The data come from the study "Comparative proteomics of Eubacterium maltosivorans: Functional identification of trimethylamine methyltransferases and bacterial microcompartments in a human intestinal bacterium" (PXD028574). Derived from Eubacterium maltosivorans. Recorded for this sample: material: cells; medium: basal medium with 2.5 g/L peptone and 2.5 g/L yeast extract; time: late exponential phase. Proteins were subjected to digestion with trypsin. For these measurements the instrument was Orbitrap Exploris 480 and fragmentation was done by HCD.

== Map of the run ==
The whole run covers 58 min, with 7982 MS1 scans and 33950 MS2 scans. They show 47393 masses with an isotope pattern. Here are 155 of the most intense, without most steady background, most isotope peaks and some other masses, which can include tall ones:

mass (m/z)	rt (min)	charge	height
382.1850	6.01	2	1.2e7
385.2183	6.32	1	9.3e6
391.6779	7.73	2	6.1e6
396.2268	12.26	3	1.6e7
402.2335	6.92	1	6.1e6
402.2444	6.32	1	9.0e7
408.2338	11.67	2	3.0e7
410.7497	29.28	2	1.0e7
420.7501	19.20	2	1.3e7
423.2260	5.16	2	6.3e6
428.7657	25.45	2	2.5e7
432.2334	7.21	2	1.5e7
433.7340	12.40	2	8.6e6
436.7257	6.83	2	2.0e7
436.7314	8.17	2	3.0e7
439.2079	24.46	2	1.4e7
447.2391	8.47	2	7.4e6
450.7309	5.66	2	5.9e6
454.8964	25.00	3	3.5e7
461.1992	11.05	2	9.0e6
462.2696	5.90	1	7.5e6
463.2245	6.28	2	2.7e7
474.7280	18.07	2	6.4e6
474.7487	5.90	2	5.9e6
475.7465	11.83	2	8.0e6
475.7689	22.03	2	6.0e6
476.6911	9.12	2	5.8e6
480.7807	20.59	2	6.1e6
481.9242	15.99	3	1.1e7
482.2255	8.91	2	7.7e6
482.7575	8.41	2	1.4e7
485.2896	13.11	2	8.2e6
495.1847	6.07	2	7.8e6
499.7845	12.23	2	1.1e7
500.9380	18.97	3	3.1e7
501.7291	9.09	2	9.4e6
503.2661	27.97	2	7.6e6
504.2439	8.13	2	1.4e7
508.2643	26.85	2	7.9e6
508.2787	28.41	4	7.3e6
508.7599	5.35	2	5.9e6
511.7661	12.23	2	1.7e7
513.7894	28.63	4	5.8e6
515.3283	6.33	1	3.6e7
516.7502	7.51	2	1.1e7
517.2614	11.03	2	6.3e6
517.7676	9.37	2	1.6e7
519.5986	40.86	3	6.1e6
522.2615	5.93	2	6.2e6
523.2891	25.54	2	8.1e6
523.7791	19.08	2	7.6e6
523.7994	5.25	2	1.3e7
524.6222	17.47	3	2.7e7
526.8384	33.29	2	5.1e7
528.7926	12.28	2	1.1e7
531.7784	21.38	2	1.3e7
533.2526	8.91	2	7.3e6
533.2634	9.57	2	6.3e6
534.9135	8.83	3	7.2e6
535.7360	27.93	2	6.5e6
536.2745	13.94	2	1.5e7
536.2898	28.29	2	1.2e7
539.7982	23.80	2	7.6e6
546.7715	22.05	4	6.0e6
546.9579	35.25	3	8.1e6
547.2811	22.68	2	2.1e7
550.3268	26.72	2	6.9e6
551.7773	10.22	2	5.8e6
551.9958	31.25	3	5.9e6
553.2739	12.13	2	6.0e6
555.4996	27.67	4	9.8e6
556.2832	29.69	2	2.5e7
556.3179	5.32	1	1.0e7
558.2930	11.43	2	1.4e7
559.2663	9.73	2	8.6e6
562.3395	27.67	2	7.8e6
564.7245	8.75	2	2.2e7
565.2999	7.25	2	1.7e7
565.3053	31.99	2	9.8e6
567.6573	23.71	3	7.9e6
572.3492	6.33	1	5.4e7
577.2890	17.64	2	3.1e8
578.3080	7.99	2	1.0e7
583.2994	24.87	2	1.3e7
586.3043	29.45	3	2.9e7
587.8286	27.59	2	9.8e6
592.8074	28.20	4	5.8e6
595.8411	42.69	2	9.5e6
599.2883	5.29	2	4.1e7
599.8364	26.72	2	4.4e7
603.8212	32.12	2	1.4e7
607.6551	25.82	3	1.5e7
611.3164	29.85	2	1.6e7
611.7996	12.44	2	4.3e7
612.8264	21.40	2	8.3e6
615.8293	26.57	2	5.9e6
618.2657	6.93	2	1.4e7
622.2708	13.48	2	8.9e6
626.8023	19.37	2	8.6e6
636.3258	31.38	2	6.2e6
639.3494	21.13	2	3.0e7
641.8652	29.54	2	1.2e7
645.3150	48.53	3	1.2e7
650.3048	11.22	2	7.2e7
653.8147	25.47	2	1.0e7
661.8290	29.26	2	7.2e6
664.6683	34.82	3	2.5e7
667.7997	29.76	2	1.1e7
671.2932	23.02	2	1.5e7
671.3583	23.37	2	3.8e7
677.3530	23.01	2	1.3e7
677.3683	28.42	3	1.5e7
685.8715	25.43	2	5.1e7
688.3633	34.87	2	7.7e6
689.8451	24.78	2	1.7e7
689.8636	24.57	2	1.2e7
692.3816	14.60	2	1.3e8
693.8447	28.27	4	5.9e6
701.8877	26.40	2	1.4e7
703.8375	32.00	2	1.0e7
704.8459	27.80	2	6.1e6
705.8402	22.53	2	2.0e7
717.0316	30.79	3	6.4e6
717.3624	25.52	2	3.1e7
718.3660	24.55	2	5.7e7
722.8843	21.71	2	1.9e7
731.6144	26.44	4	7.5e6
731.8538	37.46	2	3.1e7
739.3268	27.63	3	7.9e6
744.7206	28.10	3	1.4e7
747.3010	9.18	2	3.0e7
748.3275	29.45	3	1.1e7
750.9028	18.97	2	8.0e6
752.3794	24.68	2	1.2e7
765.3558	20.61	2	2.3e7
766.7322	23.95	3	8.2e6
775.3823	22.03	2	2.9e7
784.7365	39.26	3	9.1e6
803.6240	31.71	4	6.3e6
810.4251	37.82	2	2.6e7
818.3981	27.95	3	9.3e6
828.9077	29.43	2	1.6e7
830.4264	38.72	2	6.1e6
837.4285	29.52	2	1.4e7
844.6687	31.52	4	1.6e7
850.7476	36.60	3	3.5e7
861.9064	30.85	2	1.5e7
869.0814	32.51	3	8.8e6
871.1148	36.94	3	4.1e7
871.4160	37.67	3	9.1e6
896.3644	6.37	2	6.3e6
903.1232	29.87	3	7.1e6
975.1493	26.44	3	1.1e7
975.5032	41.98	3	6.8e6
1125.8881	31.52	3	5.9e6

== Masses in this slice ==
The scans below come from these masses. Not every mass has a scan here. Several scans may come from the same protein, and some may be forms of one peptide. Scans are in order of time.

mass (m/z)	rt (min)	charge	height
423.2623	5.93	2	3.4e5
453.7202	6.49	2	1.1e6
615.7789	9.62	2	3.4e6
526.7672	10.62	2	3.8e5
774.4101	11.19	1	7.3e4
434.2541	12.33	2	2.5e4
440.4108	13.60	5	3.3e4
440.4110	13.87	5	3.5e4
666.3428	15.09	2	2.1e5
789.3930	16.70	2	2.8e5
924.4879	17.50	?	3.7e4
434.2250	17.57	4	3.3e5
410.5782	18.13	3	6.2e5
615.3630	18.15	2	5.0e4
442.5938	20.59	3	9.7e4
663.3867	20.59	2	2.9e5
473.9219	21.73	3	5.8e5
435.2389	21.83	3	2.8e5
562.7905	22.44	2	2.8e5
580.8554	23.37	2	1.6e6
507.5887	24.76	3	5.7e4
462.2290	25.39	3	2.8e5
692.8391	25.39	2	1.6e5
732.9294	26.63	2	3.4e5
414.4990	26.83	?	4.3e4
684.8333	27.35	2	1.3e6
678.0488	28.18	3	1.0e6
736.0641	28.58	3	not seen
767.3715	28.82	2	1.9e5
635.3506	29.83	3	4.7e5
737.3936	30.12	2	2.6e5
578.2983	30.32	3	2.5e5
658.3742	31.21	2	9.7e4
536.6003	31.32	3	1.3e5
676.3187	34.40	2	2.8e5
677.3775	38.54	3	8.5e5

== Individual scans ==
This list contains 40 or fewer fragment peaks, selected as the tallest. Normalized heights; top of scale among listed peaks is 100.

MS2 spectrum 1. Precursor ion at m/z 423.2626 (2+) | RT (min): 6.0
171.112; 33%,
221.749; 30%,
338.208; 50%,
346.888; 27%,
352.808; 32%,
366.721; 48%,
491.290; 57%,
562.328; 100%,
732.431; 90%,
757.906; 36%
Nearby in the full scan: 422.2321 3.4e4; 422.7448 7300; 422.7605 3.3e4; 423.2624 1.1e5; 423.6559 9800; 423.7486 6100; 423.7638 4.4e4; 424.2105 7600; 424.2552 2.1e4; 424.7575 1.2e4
Explained peaks:
mz,ion
491.290,y4
562.328,y5
338.208,y6++
732.431,y7
366.721,y7++
171.112,b2
First choice: LGLATSRK
Estimated probability: 0.99
Competing matches: none
From: Small ribosomal subunit protein uS4 (rpsD, A0A4P9CAH6)

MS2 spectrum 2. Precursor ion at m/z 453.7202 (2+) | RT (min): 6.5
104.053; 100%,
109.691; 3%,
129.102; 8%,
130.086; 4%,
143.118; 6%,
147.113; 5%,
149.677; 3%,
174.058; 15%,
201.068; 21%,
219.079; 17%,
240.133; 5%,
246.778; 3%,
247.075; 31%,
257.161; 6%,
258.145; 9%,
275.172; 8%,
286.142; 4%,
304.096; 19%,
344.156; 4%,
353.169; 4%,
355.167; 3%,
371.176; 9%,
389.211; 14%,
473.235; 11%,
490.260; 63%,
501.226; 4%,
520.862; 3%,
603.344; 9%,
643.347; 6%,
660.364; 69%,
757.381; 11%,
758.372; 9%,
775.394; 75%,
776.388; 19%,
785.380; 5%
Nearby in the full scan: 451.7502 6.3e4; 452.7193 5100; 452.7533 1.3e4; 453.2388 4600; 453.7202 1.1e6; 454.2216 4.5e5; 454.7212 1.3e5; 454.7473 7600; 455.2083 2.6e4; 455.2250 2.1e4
Explained peaks:
mz,ion
147.113,y1
275.172,y2
389.211,y3
490.260,y4
603.344,y5
660.364,y6
775.394,y7
247.075,b2
304.096,b3
129.102,y1-H2O
130.086,y1-NH3
257.161,y2-H2O
258.145,y2-NH3
473.235,y4-NH3
643.347,y6-NH3
757.381,y7-H2O
758.372,y7-NH3
219.079,a2
286.142,internal DGI
344.156,internal TNQ
104.053,imm. M
First choice: MDGITNQK
Estimated probability: 0.99
Competing matches: none
From: Uncharacterized protein (CPZ25_008680, A0A4P9C9P0)

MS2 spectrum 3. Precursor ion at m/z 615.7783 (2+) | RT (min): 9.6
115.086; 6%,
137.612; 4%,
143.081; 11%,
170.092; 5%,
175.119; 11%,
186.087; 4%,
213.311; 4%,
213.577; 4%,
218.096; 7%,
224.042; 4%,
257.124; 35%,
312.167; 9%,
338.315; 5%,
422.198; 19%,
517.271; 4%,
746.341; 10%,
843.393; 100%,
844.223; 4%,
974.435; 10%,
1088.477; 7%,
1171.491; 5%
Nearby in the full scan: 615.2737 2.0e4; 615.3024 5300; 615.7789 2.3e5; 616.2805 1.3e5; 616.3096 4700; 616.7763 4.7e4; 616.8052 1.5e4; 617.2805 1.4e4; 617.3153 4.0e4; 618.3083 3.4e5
Explained peaks:
mz,ion
175.119,y1
517.271,y4
746.341,y6
843.393,y7
422.198,y7++
974.435,y8
1088.477,y9
143.081,b2
257.124,b3
115.086,a2
186.087,internal AN
First choice: AANMPNDNIDR
Estimated probability: 0.99
Competing matches: none
From: Probable transcriptional regulatory protein CPZ25_005515 (CPZ25_005515, A0A4P9C5Z1)

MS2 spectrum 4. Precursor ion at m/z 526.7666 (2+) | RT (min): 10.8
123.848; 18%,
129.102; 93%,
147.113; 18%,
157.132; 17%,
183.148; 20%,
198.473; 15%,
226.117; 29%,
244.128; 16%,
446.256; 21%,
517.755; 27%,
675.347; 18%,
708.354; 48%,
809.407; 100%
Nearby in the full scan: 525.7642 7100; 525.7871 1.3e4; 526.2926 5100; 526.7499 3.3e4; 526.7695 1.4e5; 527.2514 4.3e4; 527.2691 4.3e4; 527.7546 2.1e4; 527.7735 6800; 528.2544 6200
Explained peaks:
mz,ion
147.113,y1
446.256,y4
708.354,y6
809.407,y7
244.128,b2
129.102,y1-H2O
226.117,b2-H2O
517.755,precursor-H2O++
First choice: DKTFDGELK
Estimated probability: 0.99
Competing matches: none
From: Zinc ribbon domain-containing protein (CPZ25_014185, A0A4P9CA00)

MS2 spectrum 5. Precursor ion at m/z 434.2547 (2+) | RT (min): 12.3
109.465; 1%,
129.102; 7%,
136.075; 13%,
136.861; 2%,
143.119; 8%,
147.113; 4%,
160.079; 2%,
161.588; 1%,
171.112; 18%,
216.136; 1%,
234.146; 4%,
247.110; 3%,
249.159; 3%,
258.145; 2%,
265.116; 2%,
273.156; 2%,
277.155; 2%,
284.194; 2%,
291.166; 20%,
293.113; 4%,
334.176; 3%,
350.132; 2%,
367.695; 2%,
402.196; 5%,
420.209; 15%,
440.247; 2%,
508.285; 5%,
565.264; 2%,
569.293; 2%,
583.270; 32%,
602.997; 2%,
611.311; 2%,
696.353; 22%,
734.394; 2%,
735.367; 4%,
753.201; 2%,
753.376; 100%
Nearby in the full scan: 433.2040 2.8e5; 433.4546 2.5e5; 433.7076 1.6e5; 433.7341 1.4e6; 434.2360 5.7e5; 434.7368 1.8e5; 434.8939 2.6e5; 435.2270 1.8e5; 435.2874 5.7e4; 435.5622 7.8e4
Explained peaks: no assignments
First choice: no confident match
Seems to contain ions of: IGLYEGSK/2 at m/z 433.73, with y1 147.113, b2 171.112, y2 234.146, b3 284.194, y3 291.166, y4 420.209, y5 583.270, y6 696.353, y7 753.376

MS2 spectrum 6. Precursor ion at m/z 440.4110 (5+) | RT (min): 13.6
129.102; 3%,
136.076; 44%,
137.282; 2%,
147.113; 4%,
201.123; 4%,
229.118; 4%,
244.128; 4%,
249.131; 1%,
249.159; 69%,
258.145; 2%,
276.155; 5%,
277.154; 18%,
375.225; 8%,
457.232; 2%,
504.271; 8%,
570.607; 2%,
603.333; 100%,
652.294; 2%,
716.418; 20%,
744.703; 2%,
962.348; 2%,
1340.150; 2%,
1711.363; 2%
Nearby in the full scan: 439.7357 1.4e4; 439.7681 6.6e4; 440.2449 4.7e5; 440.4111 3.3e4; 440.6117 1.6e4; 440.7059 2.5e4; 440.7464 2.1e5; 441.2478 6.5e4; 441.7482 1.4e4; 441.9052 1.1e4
Explained peaks:
mz,ion
147.113,y1
276.155,y2
504.271,y4
603.333,y5
129.102,y1-H2O
258.145,y2-H2O
244.128,y4-NH3++
652.294,b13-NH3++
201.123,internal VT
229.118,internal VE
457.232,internal VVEE
First choice: KTNVTCISCPLGCQM(ox)VVEEK
Estimated probability: 0.60
Competing matches: none
From: DUF1667 domain-containing protein (CPZ25_007865, A0A4V1GLW9), if the peptide is right

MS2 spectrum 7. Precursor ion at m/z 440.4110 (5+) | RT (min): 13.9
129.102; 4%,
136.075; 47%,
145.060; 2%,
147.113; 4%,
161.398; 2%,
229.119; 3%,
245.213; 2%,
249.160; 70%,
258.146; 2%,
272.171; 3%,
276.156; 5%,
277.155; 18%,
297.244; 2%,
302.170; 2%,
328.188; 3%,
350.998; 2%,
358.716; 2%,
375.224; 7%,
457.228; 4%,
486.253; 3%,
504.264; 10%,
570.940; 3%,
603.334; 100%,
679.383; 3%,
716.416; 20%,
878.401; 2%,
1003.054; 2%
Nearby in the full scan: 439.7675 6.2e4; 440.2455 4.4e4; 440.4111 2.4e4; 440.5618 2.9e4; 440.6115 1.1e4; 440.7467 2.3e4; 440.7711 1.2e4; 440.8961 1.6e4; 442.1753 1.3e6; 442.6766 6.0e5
Explained peaks:
mz,ion
147.113,y1
276.156,y2
504.264,y4
603.334,y5
302.170,y5++
878.401,y16++
129.102,y1-H2O
258.146,y2-H2O
486.253,y4-H2O
328.188,internal VVE
457.228,internal VVEE
First choice: KTNVTCISCPLGCQM(ox)VVEEK
Estimated probability: 0.85
Competing matches: none
From: DUF1667 domain-containing protein (CPZ25_007865, A0A4V1GLW9)

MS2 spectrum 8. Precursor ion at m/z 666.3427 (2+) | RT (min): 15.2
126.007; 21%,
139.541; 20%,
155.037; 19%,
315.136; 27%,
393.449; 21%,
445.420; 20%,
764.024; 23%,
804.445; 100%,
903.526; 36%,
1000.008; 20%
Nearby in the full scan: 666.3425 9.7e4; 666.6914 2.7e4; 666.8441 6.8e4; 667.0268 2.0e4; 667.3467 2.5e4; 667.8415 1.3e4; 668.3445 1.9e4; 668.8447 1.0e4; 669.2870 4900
Explained peaks:
mz,ion
804.445,y8
903.526,y9
315.136,b4
First choice: GGEANVSASEGIIK
Estimated probability: 0.60
Competing matches: none
From: Threonine synthase (CPZ25_007915, A0A4V1GLX0), if the peptide is right

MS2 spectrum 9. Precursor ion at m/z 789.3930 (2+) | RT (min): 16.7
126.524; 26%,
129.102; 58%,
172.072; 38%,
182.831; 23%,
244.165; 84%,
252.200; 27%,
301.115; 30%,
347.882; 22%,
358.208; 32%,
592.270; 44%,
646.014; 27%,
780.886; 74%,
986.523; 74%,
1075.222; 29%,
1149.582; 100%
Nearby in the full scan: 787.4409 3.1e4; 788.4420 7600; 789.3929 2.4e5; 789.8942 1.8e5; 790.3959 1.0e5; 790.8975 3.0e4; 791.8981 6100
Explained peaks:
mz,ion
244.165,y2
358.208,y3
986.523,y9
1149.582,y10
172.072,b2
301.115,b3
592.270,b5
129.102,y1-H2O
780.886,precursor-NH3++
First choice: NGEKYGIEEVTNPK
Estimated probability: 0.90
Competing matches: none
From: DUF1667 domain-containing protein (CPZ25_007865, A0A4V1GLW9)

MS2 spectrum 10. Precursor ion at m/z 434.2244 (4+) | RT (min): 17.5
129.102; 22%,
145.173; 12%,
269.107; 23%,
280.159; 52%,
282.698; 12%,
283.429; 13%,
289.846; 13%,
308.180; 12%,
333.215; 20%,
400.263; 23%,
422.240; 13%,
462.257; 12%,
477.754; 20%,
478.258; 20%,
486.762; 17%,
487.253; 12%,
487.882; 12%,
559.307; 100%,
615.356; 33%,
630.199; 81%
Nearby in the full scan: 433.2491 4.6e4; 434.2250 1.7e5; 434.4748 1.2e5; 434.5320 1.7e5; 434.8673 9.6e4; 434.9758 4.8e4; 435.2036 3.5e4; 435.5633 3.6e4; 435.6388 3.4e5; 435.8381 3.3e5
Explained peaks:
mz,ion
400.263,y3
615.356,y5
308.180,y5++
422.240,y7++
486.762,y8++
477.754,y8-H2O++
478.258,y8-H2O++ M+1
First choice: NGEKYGIEEVTNPKR
Estimated probability: 0.90
Competing matches: none
From: DUF1667 domain-containing protein (CPZ25_007865, A0A4V1GLW9)
Likely also present: MHDMDIPESVK/3 at m/z 434.53, with b2 269.107, y3 333.215, y4 462.257, y5 559.307, b5 630.199

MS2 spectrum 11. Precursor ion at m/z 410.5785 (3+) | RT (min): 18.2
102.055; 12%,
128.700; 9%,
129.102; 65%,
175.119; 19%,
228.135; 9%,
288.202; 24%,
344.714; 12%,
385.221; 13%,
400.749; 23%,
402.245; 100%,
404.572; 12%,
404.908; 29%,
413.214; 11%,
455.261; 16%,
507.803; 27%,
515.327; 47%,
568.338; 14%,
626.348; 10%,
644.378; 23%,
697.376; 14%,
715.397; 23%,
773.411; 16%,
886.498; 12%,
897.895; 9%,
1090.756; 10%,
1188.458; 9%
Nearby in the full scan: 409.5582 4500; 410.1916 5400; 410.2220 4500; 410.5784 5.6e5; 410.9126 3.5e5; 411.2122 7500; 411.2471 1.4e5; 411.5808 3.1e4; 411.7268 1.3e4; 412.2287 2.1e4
Explained peaks:
mz,ion
175.119,y1
288.202,y2
402.245,y3
515.327,y4
773.411,y6
886.498,y7
507.803,y8++
715.397,b6
385.221,y3-NH3
404.572,precursor-H2O+++
228.135,internal IN
102.055,imm. E
First choice: SKKLEEINLR
Estimated probability: 0.98
Competing matches: none
From: (2Fe-2S) ferredoxin domain-containing protein (CPZ25_017165, A0A4P9CBI5)

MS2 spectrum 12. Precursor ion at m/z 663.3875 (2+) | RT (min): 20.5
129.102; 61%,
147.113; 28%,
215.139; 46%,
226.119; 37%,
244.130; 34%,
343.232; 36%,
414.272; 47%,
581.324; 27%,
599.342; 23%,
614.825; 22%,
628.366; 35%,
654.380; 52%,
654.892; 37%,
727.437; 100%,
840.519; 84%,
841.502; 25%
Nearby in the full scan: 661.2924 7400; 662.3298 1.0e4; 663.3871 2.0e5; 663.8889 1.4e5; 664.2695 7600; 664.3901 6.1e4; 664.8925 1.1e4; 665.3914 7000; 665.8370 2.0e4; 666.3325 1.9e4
Explained peaks:
mz,ion
147.113,y1
343.232,y3
414.272,y4
628.366,y6
727.437,y7
840.519,y8
599.342,b5
129.102,y1-H2O
581.324,b5-H2O
215.139,a2
654.380,precursor-H2O++
244.130,internal DK
First choice: EIDKIVVDAPVK
Estimated probability: 0.99
Competing matches: none
From: DUF1667 domain-containing protein (CPZ25_007865, A0A4V1GLW9)

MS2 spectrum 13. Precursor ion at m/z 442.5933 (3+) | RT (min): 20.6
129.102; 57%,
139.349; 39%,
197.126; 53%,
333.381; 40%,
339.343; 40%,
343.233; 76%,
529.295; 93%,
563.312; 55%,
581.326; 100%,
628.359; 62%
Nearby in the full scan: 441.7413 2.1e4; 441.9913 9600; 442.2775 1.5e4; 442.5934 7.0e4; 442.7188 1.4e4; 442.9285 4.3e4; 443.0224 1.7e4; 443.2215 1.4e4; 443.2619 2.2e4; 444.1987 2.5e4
Explained peaks:
mz,ion
343.233,y3
529.295,y5
628.359,y6
129.102,y1-H2O
581.326,b5-H2O
197.126,internal PV
First choice: EIDKIVVDAPVK
Estimated probability: 0.90
Competing matches: none
From: DUF1667 domain-containing protein (CPZ25_007865, A0A4V1GLW9)

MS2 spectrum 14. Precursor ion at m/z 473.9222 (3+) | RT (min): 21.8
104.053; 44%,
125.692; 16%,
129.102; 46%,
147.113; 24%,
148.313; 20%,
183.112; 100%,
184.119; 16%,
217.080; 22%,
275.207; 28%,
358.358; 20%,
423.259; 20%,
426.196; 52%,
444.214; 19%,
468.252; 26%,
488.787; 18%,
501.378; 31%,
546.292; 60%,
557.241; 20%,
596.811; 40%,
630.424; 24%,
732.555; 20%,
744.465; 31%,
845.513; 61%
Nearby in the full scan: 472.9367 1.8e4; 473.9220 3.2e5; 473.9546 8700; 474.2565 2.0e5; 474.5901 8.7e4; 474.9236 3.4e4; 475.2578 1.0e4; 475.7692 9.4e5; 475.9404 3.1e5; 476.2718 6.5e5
Explained peaks:
mz,ion
147.113,y1
275.207,y2
501.378,y4
630.424,y5
744.465,y6
845.513,y7
423.259,y7++
488.787,y8++
546.292,y9++
596.811,y10++
444.214,b4
129.102,y1-H2O
426.196,b4-H2O
557.241,b5-H2O
468.252,precursor-NH3+++
104.053,imm. M
First choice: QVTDMTNELLKK
Estimated probability: 0.99
Competing matches: none
From: Toxic anion resistance protein (CPZ25_000255, A0A4P9C3D2)

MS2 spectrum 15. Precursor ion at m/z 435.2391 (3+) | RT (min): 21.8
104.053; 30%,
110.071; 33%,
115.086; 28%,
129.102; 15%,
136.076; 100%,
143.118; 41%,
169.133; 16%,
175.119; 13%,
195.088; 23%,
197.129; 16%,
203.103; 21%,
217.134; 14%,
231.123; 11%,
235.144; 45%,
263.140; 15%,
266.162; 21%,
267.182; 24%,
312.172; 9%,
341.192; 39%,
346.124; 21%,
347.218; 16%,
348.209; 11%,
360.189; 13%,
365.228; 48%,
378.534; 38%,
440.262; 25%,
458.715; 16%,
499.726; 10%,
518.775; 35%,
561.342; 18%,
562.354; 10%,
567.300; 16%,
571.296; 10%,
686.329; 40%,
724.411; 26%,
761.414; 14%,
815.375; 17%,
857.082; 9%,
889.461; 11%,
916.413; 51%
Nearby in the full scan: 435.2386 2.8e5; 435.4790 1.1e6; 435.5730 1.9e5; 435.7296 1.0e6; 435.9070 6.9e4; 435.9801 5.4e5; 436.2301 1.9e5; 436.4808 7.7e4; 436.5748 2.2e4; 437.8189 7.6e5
Explained peaks: no assignments
First choice: no confident match
Seems to contain ions of: KHVPVYVTEDMVGHK/4 at m/z 435.48, with b2 266.162, y3 341.192, b3 365.228, y4 440.262, y6 686.329, b6 724.411, y7 815.375, y8 916.413

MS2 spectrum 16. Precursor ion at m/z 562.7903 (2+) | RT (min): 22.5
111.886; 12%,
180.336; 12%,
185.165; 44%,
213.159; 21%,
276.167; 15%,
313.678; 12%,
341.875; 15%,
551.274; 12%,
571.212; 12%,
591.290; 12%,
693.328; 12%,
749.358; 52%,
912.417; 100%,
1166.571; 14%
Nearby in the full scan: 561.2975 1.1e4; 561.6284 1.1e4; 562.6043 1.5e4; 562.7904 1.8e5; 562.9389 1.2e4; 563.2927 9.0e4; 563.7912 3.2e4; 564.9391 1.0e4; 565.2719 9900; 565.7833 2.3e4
Explained peaks:
mz,ion
276.167,y2
591.290,y4
749.358,y6
912.417,y7
213.159,b2
185.165,a2
First choice: LVYGTWETR
Estimated probability: 0.99
Competing matches: none
From: tRNA-specific adenosine deaminase (tadA, A0A4P9C608)

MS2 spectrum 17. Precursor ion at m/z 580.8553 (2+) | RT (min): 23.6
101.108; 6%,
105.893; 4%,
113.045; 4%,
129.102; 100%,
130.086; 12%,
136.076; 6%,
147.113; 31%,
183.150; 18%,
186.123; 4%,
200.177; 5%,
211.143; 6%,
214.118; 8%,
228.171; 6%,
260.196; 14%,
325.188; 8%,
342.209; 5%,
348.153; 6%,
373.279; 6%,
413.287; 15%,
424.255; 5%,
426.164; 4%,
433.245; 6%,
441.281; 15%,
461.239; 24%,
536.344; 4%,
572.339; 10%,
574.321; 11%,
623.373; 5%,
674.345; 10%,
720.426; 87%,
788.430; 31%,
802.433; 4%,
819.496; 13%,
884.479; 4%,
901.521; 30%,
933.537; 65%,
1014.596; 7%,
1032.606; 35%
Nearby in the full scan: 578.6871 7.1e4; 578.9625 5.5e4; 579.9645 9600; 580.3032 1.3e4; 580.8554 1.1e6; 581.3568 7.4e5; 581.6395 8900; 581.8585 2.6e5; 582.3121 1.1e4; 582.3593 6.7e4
Explained peaks:
mz,ion
147.113,y1
260.196,y2
373.279,y3
536.344,y4
623.373,y5
720.426,y6
819.496,y7
933.537,y8
1032.606,y9
228.171,b2
342.209,b3
441.281,b4
788.430,b7
1014.596,b9
129.102,y1-H2O
130.086,y1-NH3
211.143,b2-NH3
325.188,b3-NH3
424.255,b4-NH3
884.479,b8-NH3
101.108,a1
200.177,a2
413.287,a4
572.339,precursor-NH3++
186.123,internal VN-CO
214.118,internal VN
348.153,internal PSY
461.239,internal PSYL
574.321,internal PSYLI
136.076,imm. Y
First choice: KVNVPSYLIK
Estimated probability: 0.99
Competing matches: none
From: Small ribosomal subunit protein uS4 (rpsD, A0A4P9CAH6)

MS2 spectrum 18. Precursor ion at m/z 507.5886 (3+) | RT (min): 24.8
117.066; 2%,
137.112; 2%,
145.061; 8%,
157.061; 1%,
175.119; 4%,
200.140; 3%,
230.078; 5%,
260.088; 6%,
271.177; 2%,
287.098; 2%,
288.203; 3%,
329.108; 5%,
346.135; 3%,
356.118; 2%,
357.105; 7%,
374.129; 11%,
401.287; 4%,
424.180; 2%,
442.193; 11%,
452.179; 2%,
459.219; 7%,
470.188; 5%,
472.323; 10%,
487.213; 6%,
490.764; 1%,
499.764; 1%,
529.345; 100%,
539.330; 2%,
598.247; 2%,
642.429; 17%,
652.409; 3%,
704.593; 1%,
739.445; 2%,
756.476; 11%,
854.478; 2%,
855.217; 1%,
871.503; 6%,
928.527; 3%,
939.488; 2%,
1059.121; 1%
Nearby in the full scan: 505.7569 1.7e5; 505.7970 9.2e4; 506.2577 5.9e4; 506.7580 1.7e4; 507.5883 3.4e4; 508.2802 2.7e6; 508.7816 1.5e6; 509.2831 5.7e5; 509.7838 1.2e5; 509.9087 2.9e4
Explained peaks: no assignments
First choice: unidentified
Seems to contain ions of: SGDNIGALLR/2 at m/z 508.28, with b2 145.061, y1 175.119, b3 260.088, y2 288.203, b4 374.129, y3 401.287, y4 472.323, b5 487.213, y5 529.345, y6 642.429, y7 756.476, y8 871.503, y9 928.527

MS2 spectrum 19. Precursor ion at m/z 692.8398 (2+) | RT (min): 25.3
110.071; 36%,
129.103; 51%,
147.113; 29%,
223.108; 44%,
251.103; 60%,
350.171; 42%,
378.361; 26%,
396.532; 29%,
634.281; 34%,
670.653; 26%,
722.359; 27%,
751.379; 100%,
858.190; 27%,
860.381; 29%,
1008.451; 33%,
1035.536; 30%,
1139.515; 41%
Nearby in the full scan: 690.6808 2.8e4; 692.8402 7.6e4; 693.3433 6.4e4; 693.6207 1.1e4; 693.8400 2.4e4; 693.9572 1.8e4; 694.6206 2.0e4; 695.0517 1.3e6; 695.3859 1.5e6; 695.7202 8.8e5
Explained peaks:
mz,ion
147.113,y1
751.379,y6
251.103,b2
350.171,b3
1008.451,b8
1139.515,b9
129.103,y1-H2O
223.108,a2
110.071,imm. H
First choice: SYVFHPYNMVK
Estimated probability: 0.99
Competing matches: none
From: Peptide chain release factor 2 (prfB, A0A4P9CC35)

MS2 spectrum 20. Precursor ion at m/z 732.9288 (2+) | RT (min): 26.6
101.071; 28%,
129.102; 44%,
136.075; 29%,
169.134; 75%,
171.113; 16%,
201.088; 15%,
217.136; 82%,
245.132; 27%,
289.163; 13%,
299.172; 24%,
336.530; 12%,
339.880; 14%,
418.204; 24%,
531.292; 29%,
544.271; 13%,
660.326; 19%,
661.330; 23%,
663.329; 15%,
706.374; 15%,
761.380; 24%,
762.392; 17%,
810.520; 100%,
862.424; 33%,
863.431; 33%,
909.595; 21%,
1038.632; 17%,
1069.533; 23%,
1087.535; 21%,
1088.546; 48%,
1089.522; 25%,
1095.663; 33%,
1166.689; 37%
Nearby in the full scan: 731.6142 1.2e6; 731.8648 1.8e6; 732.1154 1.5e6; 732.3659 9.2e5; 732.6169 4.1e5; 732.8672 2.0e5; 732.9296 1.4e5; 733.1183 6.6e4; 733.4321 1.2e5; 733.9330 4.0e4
Explained peaks:
mz,ion
810.520,y8
909.595,y9
1038.632,y10
1095.663,y11
1166.689,y12
171.113,b2
299.172,b3
101.071,imm. Q
First choice: GIQAGEVPVGAVIVR
Estimated probability: 0.90
Competing matches: none
From: tRNA-specific adenosine deaminase (tadA, A0A4P9C608)
Likely also present: IMAETLEKNAIDKSEYPQTTELENR/4 at m/z 731.61, with b2 245.132, y2 289.163, y3 418.204, y4 531.292, y6 761.380, y7 862.424, y9 1087.535

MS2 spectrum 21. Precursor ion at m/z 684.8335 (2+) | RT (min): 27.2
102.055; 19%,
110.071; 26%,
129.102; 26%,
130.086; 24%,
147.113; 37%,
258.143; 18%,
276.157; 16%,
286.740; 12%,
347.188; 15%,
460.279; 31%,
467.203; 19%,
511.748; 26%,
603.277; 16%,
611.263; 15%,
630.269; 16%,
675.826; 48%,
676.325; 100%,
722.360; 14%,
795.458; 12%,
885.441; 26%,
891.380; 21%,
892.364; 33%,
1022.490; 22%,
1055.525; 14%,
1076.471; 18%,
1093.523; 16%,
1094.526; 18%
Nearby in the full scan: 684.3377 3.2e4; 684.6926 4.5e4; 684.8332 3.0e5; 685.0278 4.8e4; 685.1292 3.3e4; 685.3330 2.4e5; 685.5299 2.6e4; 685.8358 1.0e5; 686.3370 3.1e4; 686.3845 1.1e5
Explained peaks:
mz,ion
147.113,y1
276.157,y2
347.188,y3
460.279,y4
722.360,y6
885.441,y7
1022.490,b8
511.748,b8++
1093.523,b9
129.102,y1-H2O
130.086,y1-NH3
258.143,y2-H2O
467.203,b4-NH3
630.269,b5-NH3
891.380,b7-H2O
892.364,b7-NH3
1076.471,b9-NH3
603.277,b10-NH3++
675.826,precursor-H2O++
676.325,precursor-NH3++
102.055,imm. E
110.071,imm. H
1094.526,b9 M+1
First choice: QFAHYFDLAEK
Estimated probability: 0.99
Competing matches: none
From: Small ribosomal subunit protein uS4 (rpsD, A0A4P9CAH6)

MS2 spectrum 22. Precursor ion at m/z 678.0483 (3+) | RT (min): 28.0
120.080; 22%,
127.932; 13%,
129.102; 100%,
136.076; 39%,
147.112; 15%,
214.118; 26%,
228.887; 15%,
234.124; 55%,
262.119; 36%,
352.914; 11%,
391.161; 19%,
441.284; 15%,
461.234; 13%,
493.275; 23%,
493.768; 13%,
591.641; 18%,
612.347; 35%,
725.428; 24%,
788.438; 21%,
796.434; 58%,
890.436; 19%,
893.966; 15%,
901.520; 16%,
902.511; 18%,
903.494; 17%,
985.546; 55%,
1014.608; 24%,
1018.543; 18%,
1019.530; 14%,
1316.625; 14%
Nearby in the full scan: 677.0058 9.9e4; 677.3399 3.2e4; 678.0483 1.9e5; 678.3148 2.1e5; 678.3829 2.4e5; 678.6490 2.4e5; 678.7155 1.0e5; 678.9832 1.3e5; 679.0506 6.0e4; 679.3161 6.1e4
Against scan 17, this peptide measures about 871.43 Da heavier. The peaks in common include scan 17's b4, b7, b9 and y1.
Explained peaks:
mz,ion
147.112,y1
890.436,y8
1018.543,y9
796.434,y14++
441.284,b4
788.438,b7
901.520,b8
1014.608,b9
893.966,b16++
129.102,y1-H2O
136.076,imm. Y
First choice: KVNVPSYLIKEGDTIEVK
Estimated probability: 0.90
Competing matches: none
From: Small ribosomal subunit protein uS4 (rpsD, A0A4P9CAH6)

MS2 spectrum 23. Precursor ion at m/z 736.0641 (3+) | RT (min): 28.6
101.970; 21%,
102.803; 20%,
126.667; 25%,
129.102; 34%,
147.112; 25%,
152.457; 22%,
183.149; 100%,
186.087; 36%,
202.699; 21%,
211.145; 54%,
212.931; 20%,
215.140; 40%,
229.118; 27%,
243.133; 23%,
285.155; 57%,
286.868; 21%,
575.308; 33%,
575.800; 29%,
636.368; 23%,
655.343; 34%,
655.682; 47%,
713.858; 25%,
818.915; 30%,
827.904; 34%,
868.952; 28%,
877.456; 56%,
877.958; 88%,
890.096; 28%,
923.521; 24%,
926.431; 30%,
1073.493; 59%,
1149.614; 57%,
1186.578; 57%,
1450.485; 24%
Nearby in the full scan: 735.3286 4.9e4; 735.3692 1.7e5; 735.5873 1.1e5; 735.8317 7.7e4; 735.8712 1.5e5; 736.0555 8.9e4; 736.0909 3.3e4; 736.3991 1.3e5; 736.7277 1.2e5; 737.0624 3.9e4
Explained peaks:
mz,ion
147.112,y1
923.521,y8
1149.614,y10
575.308,y10++
713.858,y12++
827.904,y14++
877.456,y15++
243.133,b2
129.102,y1-H2O
818.915,y14-H2O++
868.952,y15-NH3++
215.140,a2
877.958,y15++ M+1
First choice: LEPIVEVYNPEGEKVTYVK
Estimated probability: 0.90
Competing matches: none
From: (2Fe-2S) ferredoxin domain-containing protein (CPZ25_017165, A0A4P9CBI5)

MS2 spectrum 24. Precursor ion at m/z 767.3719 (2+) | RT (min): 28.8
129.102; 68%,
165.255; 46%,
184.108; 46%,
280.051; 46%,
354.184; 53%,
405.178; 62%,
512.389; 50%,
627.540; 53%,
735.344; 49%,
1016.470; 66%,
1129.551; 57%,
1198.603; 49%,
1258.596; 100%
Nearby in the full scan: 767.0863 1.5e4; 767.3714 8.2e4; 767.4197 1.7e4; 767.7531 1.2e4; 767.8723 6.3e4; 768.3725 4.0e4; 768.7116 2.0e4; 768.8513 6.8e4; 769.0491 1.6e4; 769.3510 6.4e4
Explained peaks:
mz,ion
1016.470,y8
1129.551,y9
1258.596,y10
405.178,b3
129.102,y1-H2O
First choice: M(ox)KELYEFDAMIK
Estimated probability: 0.80
Competing matches: none
From: DUF1905 domain-containing protein (CPZ25_003675, A0A4V1GLP0), if the peptide is right

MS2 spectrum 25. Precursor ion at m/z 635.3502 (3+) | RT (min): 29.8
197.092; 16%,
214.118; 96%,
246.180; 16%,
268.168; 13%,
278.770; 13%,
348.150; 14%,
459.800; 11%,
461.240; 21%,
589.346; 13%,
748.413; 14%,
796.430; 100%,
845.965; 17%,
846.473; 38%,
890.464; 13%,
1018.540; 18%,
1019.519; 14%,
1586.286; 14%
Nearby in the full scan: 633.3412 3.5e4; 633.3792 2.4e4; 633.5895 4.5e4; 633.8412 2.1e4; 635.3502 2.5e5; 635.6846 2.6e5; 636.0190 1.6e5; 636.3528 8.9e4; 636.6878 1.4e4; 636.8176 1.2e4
Explained peaks:
mz,ion
246.180,y2
1018.540,y9
796.430,y14++
845.965,y15++
214.118,b2
197.092,b2-NH3
461.240,internal PSYL
First choice: VNVPSYLIKEGDTIEVK
Estimated probability: 0.90
Competing matches: none
From: Small ribosomal subunit protein uS4 (rpsD, A0A4P9CAH6)

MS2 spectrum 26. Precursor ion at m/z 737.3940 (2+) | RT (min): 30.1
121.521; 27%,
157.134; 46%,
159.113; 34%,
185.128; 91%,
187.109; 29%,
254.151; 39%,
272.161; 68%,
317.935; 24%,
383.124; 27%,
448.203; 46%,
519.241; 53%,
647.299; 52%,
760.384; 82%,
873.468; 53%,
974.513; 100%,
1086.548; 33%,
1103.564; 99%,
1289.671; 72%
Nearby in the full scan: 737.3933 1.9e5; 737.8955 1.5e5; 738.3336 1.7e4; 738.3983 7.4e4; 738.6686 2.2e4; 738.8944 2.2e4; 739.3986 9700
Explained peaks:
mz,ion
448.203,y4
519.241,y5
647.299,y6
760.384,y7
873.468,y8
974.513,y9
1103.564,y10
185.128,b2
272.161,b3
254.151,b3-H2O
157.134,a2
159.113,internal SV-CO
187.109,internal SV
First choice: IASVETLIQAGEDK
Estimated probability: 0.99
Competing matches: none
From: Uncharacterized protein (CPZ25_008680, A0A4P9C9P0)

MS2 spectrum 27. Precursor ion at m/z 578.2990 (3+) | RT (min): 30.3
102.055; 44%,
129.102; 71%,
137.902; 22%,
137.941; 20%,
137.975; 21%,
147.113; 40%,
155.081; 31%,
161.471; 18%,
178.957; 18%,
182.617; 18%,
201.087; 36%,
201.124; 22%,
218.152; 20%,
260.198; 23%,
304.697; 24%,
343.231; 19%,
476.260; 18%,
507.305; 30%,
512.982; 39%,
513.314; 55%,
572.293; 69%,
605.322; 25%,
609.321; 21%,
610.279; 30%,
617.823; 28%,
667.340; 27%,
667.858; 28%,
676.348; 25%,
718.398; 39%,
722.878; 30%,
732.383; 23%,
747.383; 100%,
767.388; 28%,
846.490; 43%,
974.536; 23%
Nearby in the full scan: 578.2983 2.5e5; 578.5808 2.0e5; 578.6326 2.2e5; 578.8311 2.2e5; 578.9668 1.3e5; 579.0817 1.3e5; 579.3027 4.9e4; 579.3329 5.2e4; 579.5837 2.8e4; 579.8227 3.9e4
Explained peaks:
mz,ion
147.113,y1
260.198,y2
605.322,y5
718.398,y6
846.490,y7
974.536,y8
617.823,y10++
767.388,y13++
129.102,y1-H2O
722.878,y12-H2O++
610.279,b6-H2O
572.293,precursor-H2O+++
102.055,imm. E
First choice: QAAEVEMQKIESELK
Estimated probability: 0.99
Competing matches: none
From: Toxic anion resistance protein (CPZ25_000255, A0A4P9C3D2)

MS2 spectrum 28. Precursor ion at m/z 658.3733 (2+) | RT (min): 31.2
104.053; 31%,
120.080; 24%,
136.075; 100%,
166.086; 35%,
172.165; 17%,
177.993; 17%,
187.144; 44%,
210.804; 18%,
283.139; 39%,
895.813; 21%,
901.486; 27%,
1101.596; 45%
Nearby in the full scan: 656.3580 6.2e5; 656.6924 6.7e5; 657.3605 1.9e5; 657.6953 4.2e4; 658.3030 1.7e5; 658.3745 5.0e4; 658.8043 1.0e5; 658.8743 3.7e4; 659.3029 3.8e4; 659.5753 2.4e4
Explained peaks:
mz,ion
901.486,y8
1101.596,y10
187.144,a2
104.053,imm. M
First choice: TISITNGMPILR
Estimated probability: 0.60
Competing matches: none
From: 4-hydroxythreonine-4-phosphate dehydrogenase PdxA (CPZ25_000950, A0A4P9C3T6), if the peptide is right

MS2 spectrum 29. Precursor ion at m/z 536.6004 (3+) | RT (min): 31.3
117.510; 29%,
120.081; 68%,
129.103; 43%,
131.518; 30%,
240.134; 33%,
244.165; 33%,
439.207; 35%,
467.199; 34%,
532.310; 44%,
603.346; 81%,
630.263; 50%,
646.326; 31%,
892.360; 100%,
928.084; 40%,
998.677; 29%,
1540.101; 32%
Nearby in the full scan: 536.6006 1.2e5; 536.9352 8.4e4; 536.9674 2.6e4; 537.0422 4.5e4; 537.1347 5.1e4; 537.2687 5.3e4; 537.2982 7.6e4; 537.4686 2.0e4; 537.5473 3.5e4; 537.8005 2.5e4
Explained peaks:
mz,ion
532.310,y4
603.346,y5
467.199,b4
630.263,b5
892.360,b7
129.103,y1-H2O
439.207,a4
120.081,imm. F
First choice: (pyro)-QFAHYFDLAEKQK
Estimated probability: 0.90
Competing matches: none
From: Small ribosomal subunit protein uS4 (rpsD, A0A4P9CAH6)

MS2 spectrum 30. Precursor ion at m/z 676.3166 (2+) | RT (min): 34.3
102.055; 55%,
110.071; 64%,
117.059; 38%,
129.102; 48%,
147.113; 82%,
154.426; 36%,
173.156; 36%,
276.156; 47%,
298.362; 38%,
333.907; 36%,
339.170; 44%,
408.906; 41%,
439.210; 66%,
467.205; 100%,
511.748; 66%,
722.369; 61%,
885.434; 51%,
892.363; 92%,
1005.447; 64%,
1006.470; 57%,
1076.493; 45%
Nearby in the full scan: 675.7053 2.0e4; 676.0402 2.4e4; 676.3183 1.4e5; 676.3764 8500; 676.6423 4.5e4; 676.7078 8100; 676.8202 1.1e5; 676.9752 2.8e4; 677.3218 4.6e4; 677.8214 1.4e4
Relative to scan 21, this peptide measures about 17.03 Da lighter. Shared peaks include that scan's y1, y2, y6 and y7. Moved by the same mass: scan 21's b8 to 1005.447, b9 to 1076.493.
Explained peaks:
mz,ion
147.113,y1
276.156,y2
722.369,y6
885.434,y7
511.748,y8++
467.205,b4
892.363,b7
1005.447,b8
1076.493,b9
129.102,y1-H2O
439.210,a4
102.055,imm. E
110.071,imm. H
First choice: (pyro)-QFAHYFDLAEK
Estimated probability: 0.99
Competing matches: none
From: Small ribosomal subunit protein uS4 (rpsD, A0A4P9CAH6)

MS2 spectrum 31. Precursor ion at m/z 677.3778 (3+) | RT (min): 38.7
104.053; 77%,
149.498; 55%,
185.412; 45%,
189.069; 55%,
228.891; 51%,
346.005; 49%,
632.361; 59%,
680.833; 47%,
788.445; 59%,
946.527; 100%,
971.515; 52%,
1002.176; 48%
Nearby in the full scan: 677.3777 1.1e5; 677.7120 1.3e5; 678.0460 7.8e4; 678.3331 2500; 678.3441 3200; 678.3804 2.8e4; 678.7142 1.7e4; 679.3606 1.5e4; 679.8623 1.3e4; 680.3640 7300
Explained peaks:
mz,ion
632.361,y6
788.445,y8
946.527,y10
189.069,b2
971.515,b9
104.053,imm. M
First choice: MGDVIIKDVLGTGVDVVATK
Estimated probability: 0.90
Competing matches: none
From: DUF1667 domain-containing protein (CPZ25_007865, A0A4V1GLW9)

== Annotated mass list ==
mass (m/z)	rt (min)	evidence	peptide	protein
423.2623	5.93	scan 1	LGLATSRK	rpsD
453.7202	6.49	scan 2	MDGITNQK	Uncharacterized protein (A0A4P9C9P0)
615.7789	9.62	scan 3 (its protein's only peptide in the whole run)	AANMPNDNIDR	Probable transcriptional regulatory protein CPZ25_005515 (A0A4P9C5Z1) (rests on one peptide)
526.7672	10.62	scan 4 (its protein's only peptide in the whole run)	DKTFDGELK	Zinc ribbon domain-containing protein (A0A4P9CA00) (rests on one peptide)
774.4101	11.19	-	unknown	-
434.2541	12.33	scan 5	unknown	-
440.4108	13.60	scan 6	KTNVTCISCPLGCQM(ox)VVEEK (uncertain)	DUF1667 domain-containing protein (A0A4V1GLW9), if the peptide is right
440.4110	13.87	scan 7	KTNVTCISCPLGCQM(ox)VVEEK	DUF1667 domain-containing protein (A0A4V1GLW9)
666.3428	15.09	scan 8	GGEANVSASEGIIK (uncertain)	Threonine synthase (A0A4V1GLX0), if the peptide is right
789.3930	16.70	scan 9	NGEKYGIEEVTNPK	DUF1667 domain-containing protein (A0A4V1GLW9)
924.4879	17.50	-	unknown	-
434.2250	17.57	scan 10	NGEKYGIEEVTNPKR	DUF1667 domain-containing protein (A0A4V1GLW9)
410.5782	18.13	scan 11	SKKLEEINLR	(2Fe-2S) ferredoxin domain-containing protein (A0A4P9CBI5)
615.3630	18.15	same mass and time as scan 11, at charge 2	SKKLEEINLR	(2Fe-2S) ferredoxin domain-containing protein (A0A4P9CBI5)
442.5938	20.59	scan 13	EIDKIVVDAPVK	DUF1667 domain-containing protein (A0A4V1GLW9)
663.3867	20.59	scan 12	EIDKIVVDAPVK	DUF1667 domain-containing protein (A0A4V1GLW9)
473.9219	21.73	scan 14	QVTDMTNELLKK	Toxic anion resistance protein (A0A4P9C3D2)
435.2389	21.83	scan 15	unknown	-
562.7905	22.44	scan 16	LVYGTWETR	tadA
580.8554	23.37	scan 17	KVNVPSYLIK	rpsD
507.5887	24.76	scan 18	unknown	-
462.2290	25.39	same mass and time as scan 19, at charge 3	SYVFHPYNMVK	prfB
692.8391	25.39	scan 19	SYVFHPYNMVK	prfB
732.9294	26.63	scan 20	GIQAGEVPVGAVIVR	tadA
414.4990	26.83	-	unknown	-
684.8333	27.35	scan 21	QFAHYFDLAEK	rpsD
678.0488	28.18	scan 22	KVNVPSYLIKEGDTIEVK	rpsD
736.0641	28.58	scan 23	LEPIVEVYNPEGEKVTYVK	(2Fe-2S) ferredoxin domain-containing protein (A0A4P9CBI5)
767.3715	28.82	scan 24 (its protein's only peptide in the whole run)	M(ox)KELYEFDAMIK (uncertain)	DUF1905 domain-containing protein (A0A4V1GLP0), if the peptide is right (rests on one peptide)
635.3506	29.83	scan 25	VNVPSYLIKEGDTIEVK	rpsD
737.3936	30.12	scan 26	IASVETLIQAGEDK	Uncharacterized protein (A0A4P9C9P0)
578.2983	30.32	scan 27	QAAEVEMQKIESELK	Toxic anion resistance protein (A0A4P9C3D2)
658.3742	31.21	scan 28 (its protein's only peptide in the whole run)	TISITNGMPILR (uncertain)	4-hydroxythreonine-4-phosphate dehydrogenase PdxA (A0A4P9C3T6), if the peptide is right (rests on one peptide)
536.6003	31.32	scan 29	(pyro)-QFAHYFDLAEKQK	rpsD
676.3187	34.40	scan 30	(pyro)-QFAHYFDLAEK	rpsD
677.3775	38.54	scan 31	MGDVIIKDVLGTGVDVVATK	DUF1667 domain-containing protein (A0A4V1GLW9)

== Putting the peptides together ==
- Scans 1, 17, 21, 22, 25, 29 and 30: 6 peptides of Small ribosomal subunit protein uS4 (rpsD, A0A4P9CAH6). These scans cover residues 74-86, 108-115 and 132-149 of its 209 residues.
- Scans 2 and 26: 2 peptides of Uncharacterized protein (CPZ25_008680, A0A4P9C9P0). These scans cover residues 1-8 and 22-35 of its 116 residues.
- Scans 7, 9, 10, 12, 13 and 31: 5 peptides of DUF1667 domain-containing protein (CPZ25_007865, A0A4V1GLW9). These scans cover residues 2-21, 34-48 and 83-114 of its 119 residues. Scan 6 may belong here too.
- Scans 11 and 23: 2 peptides of (2Fe-2S) ferredoxin domain-containing protein (CPZ25_017165, A0A4P9CBI5). These scans cover residues 13-22 and 75-93 of its 132 residues.
- Scans 14 and 27: 2 peptides of Toxic anion resistance protein (CPZ25_000255, A0A4P9C3D2). These scans cover residues 298-309 and 361-375 of its 383 residues.
- Scans 16 and 20: 2 peptides of tRNA-specific adenosine deaminase (tadA, A0A4P9C608). These scans cover residues 494-508 and 574-582 of its 625 residues.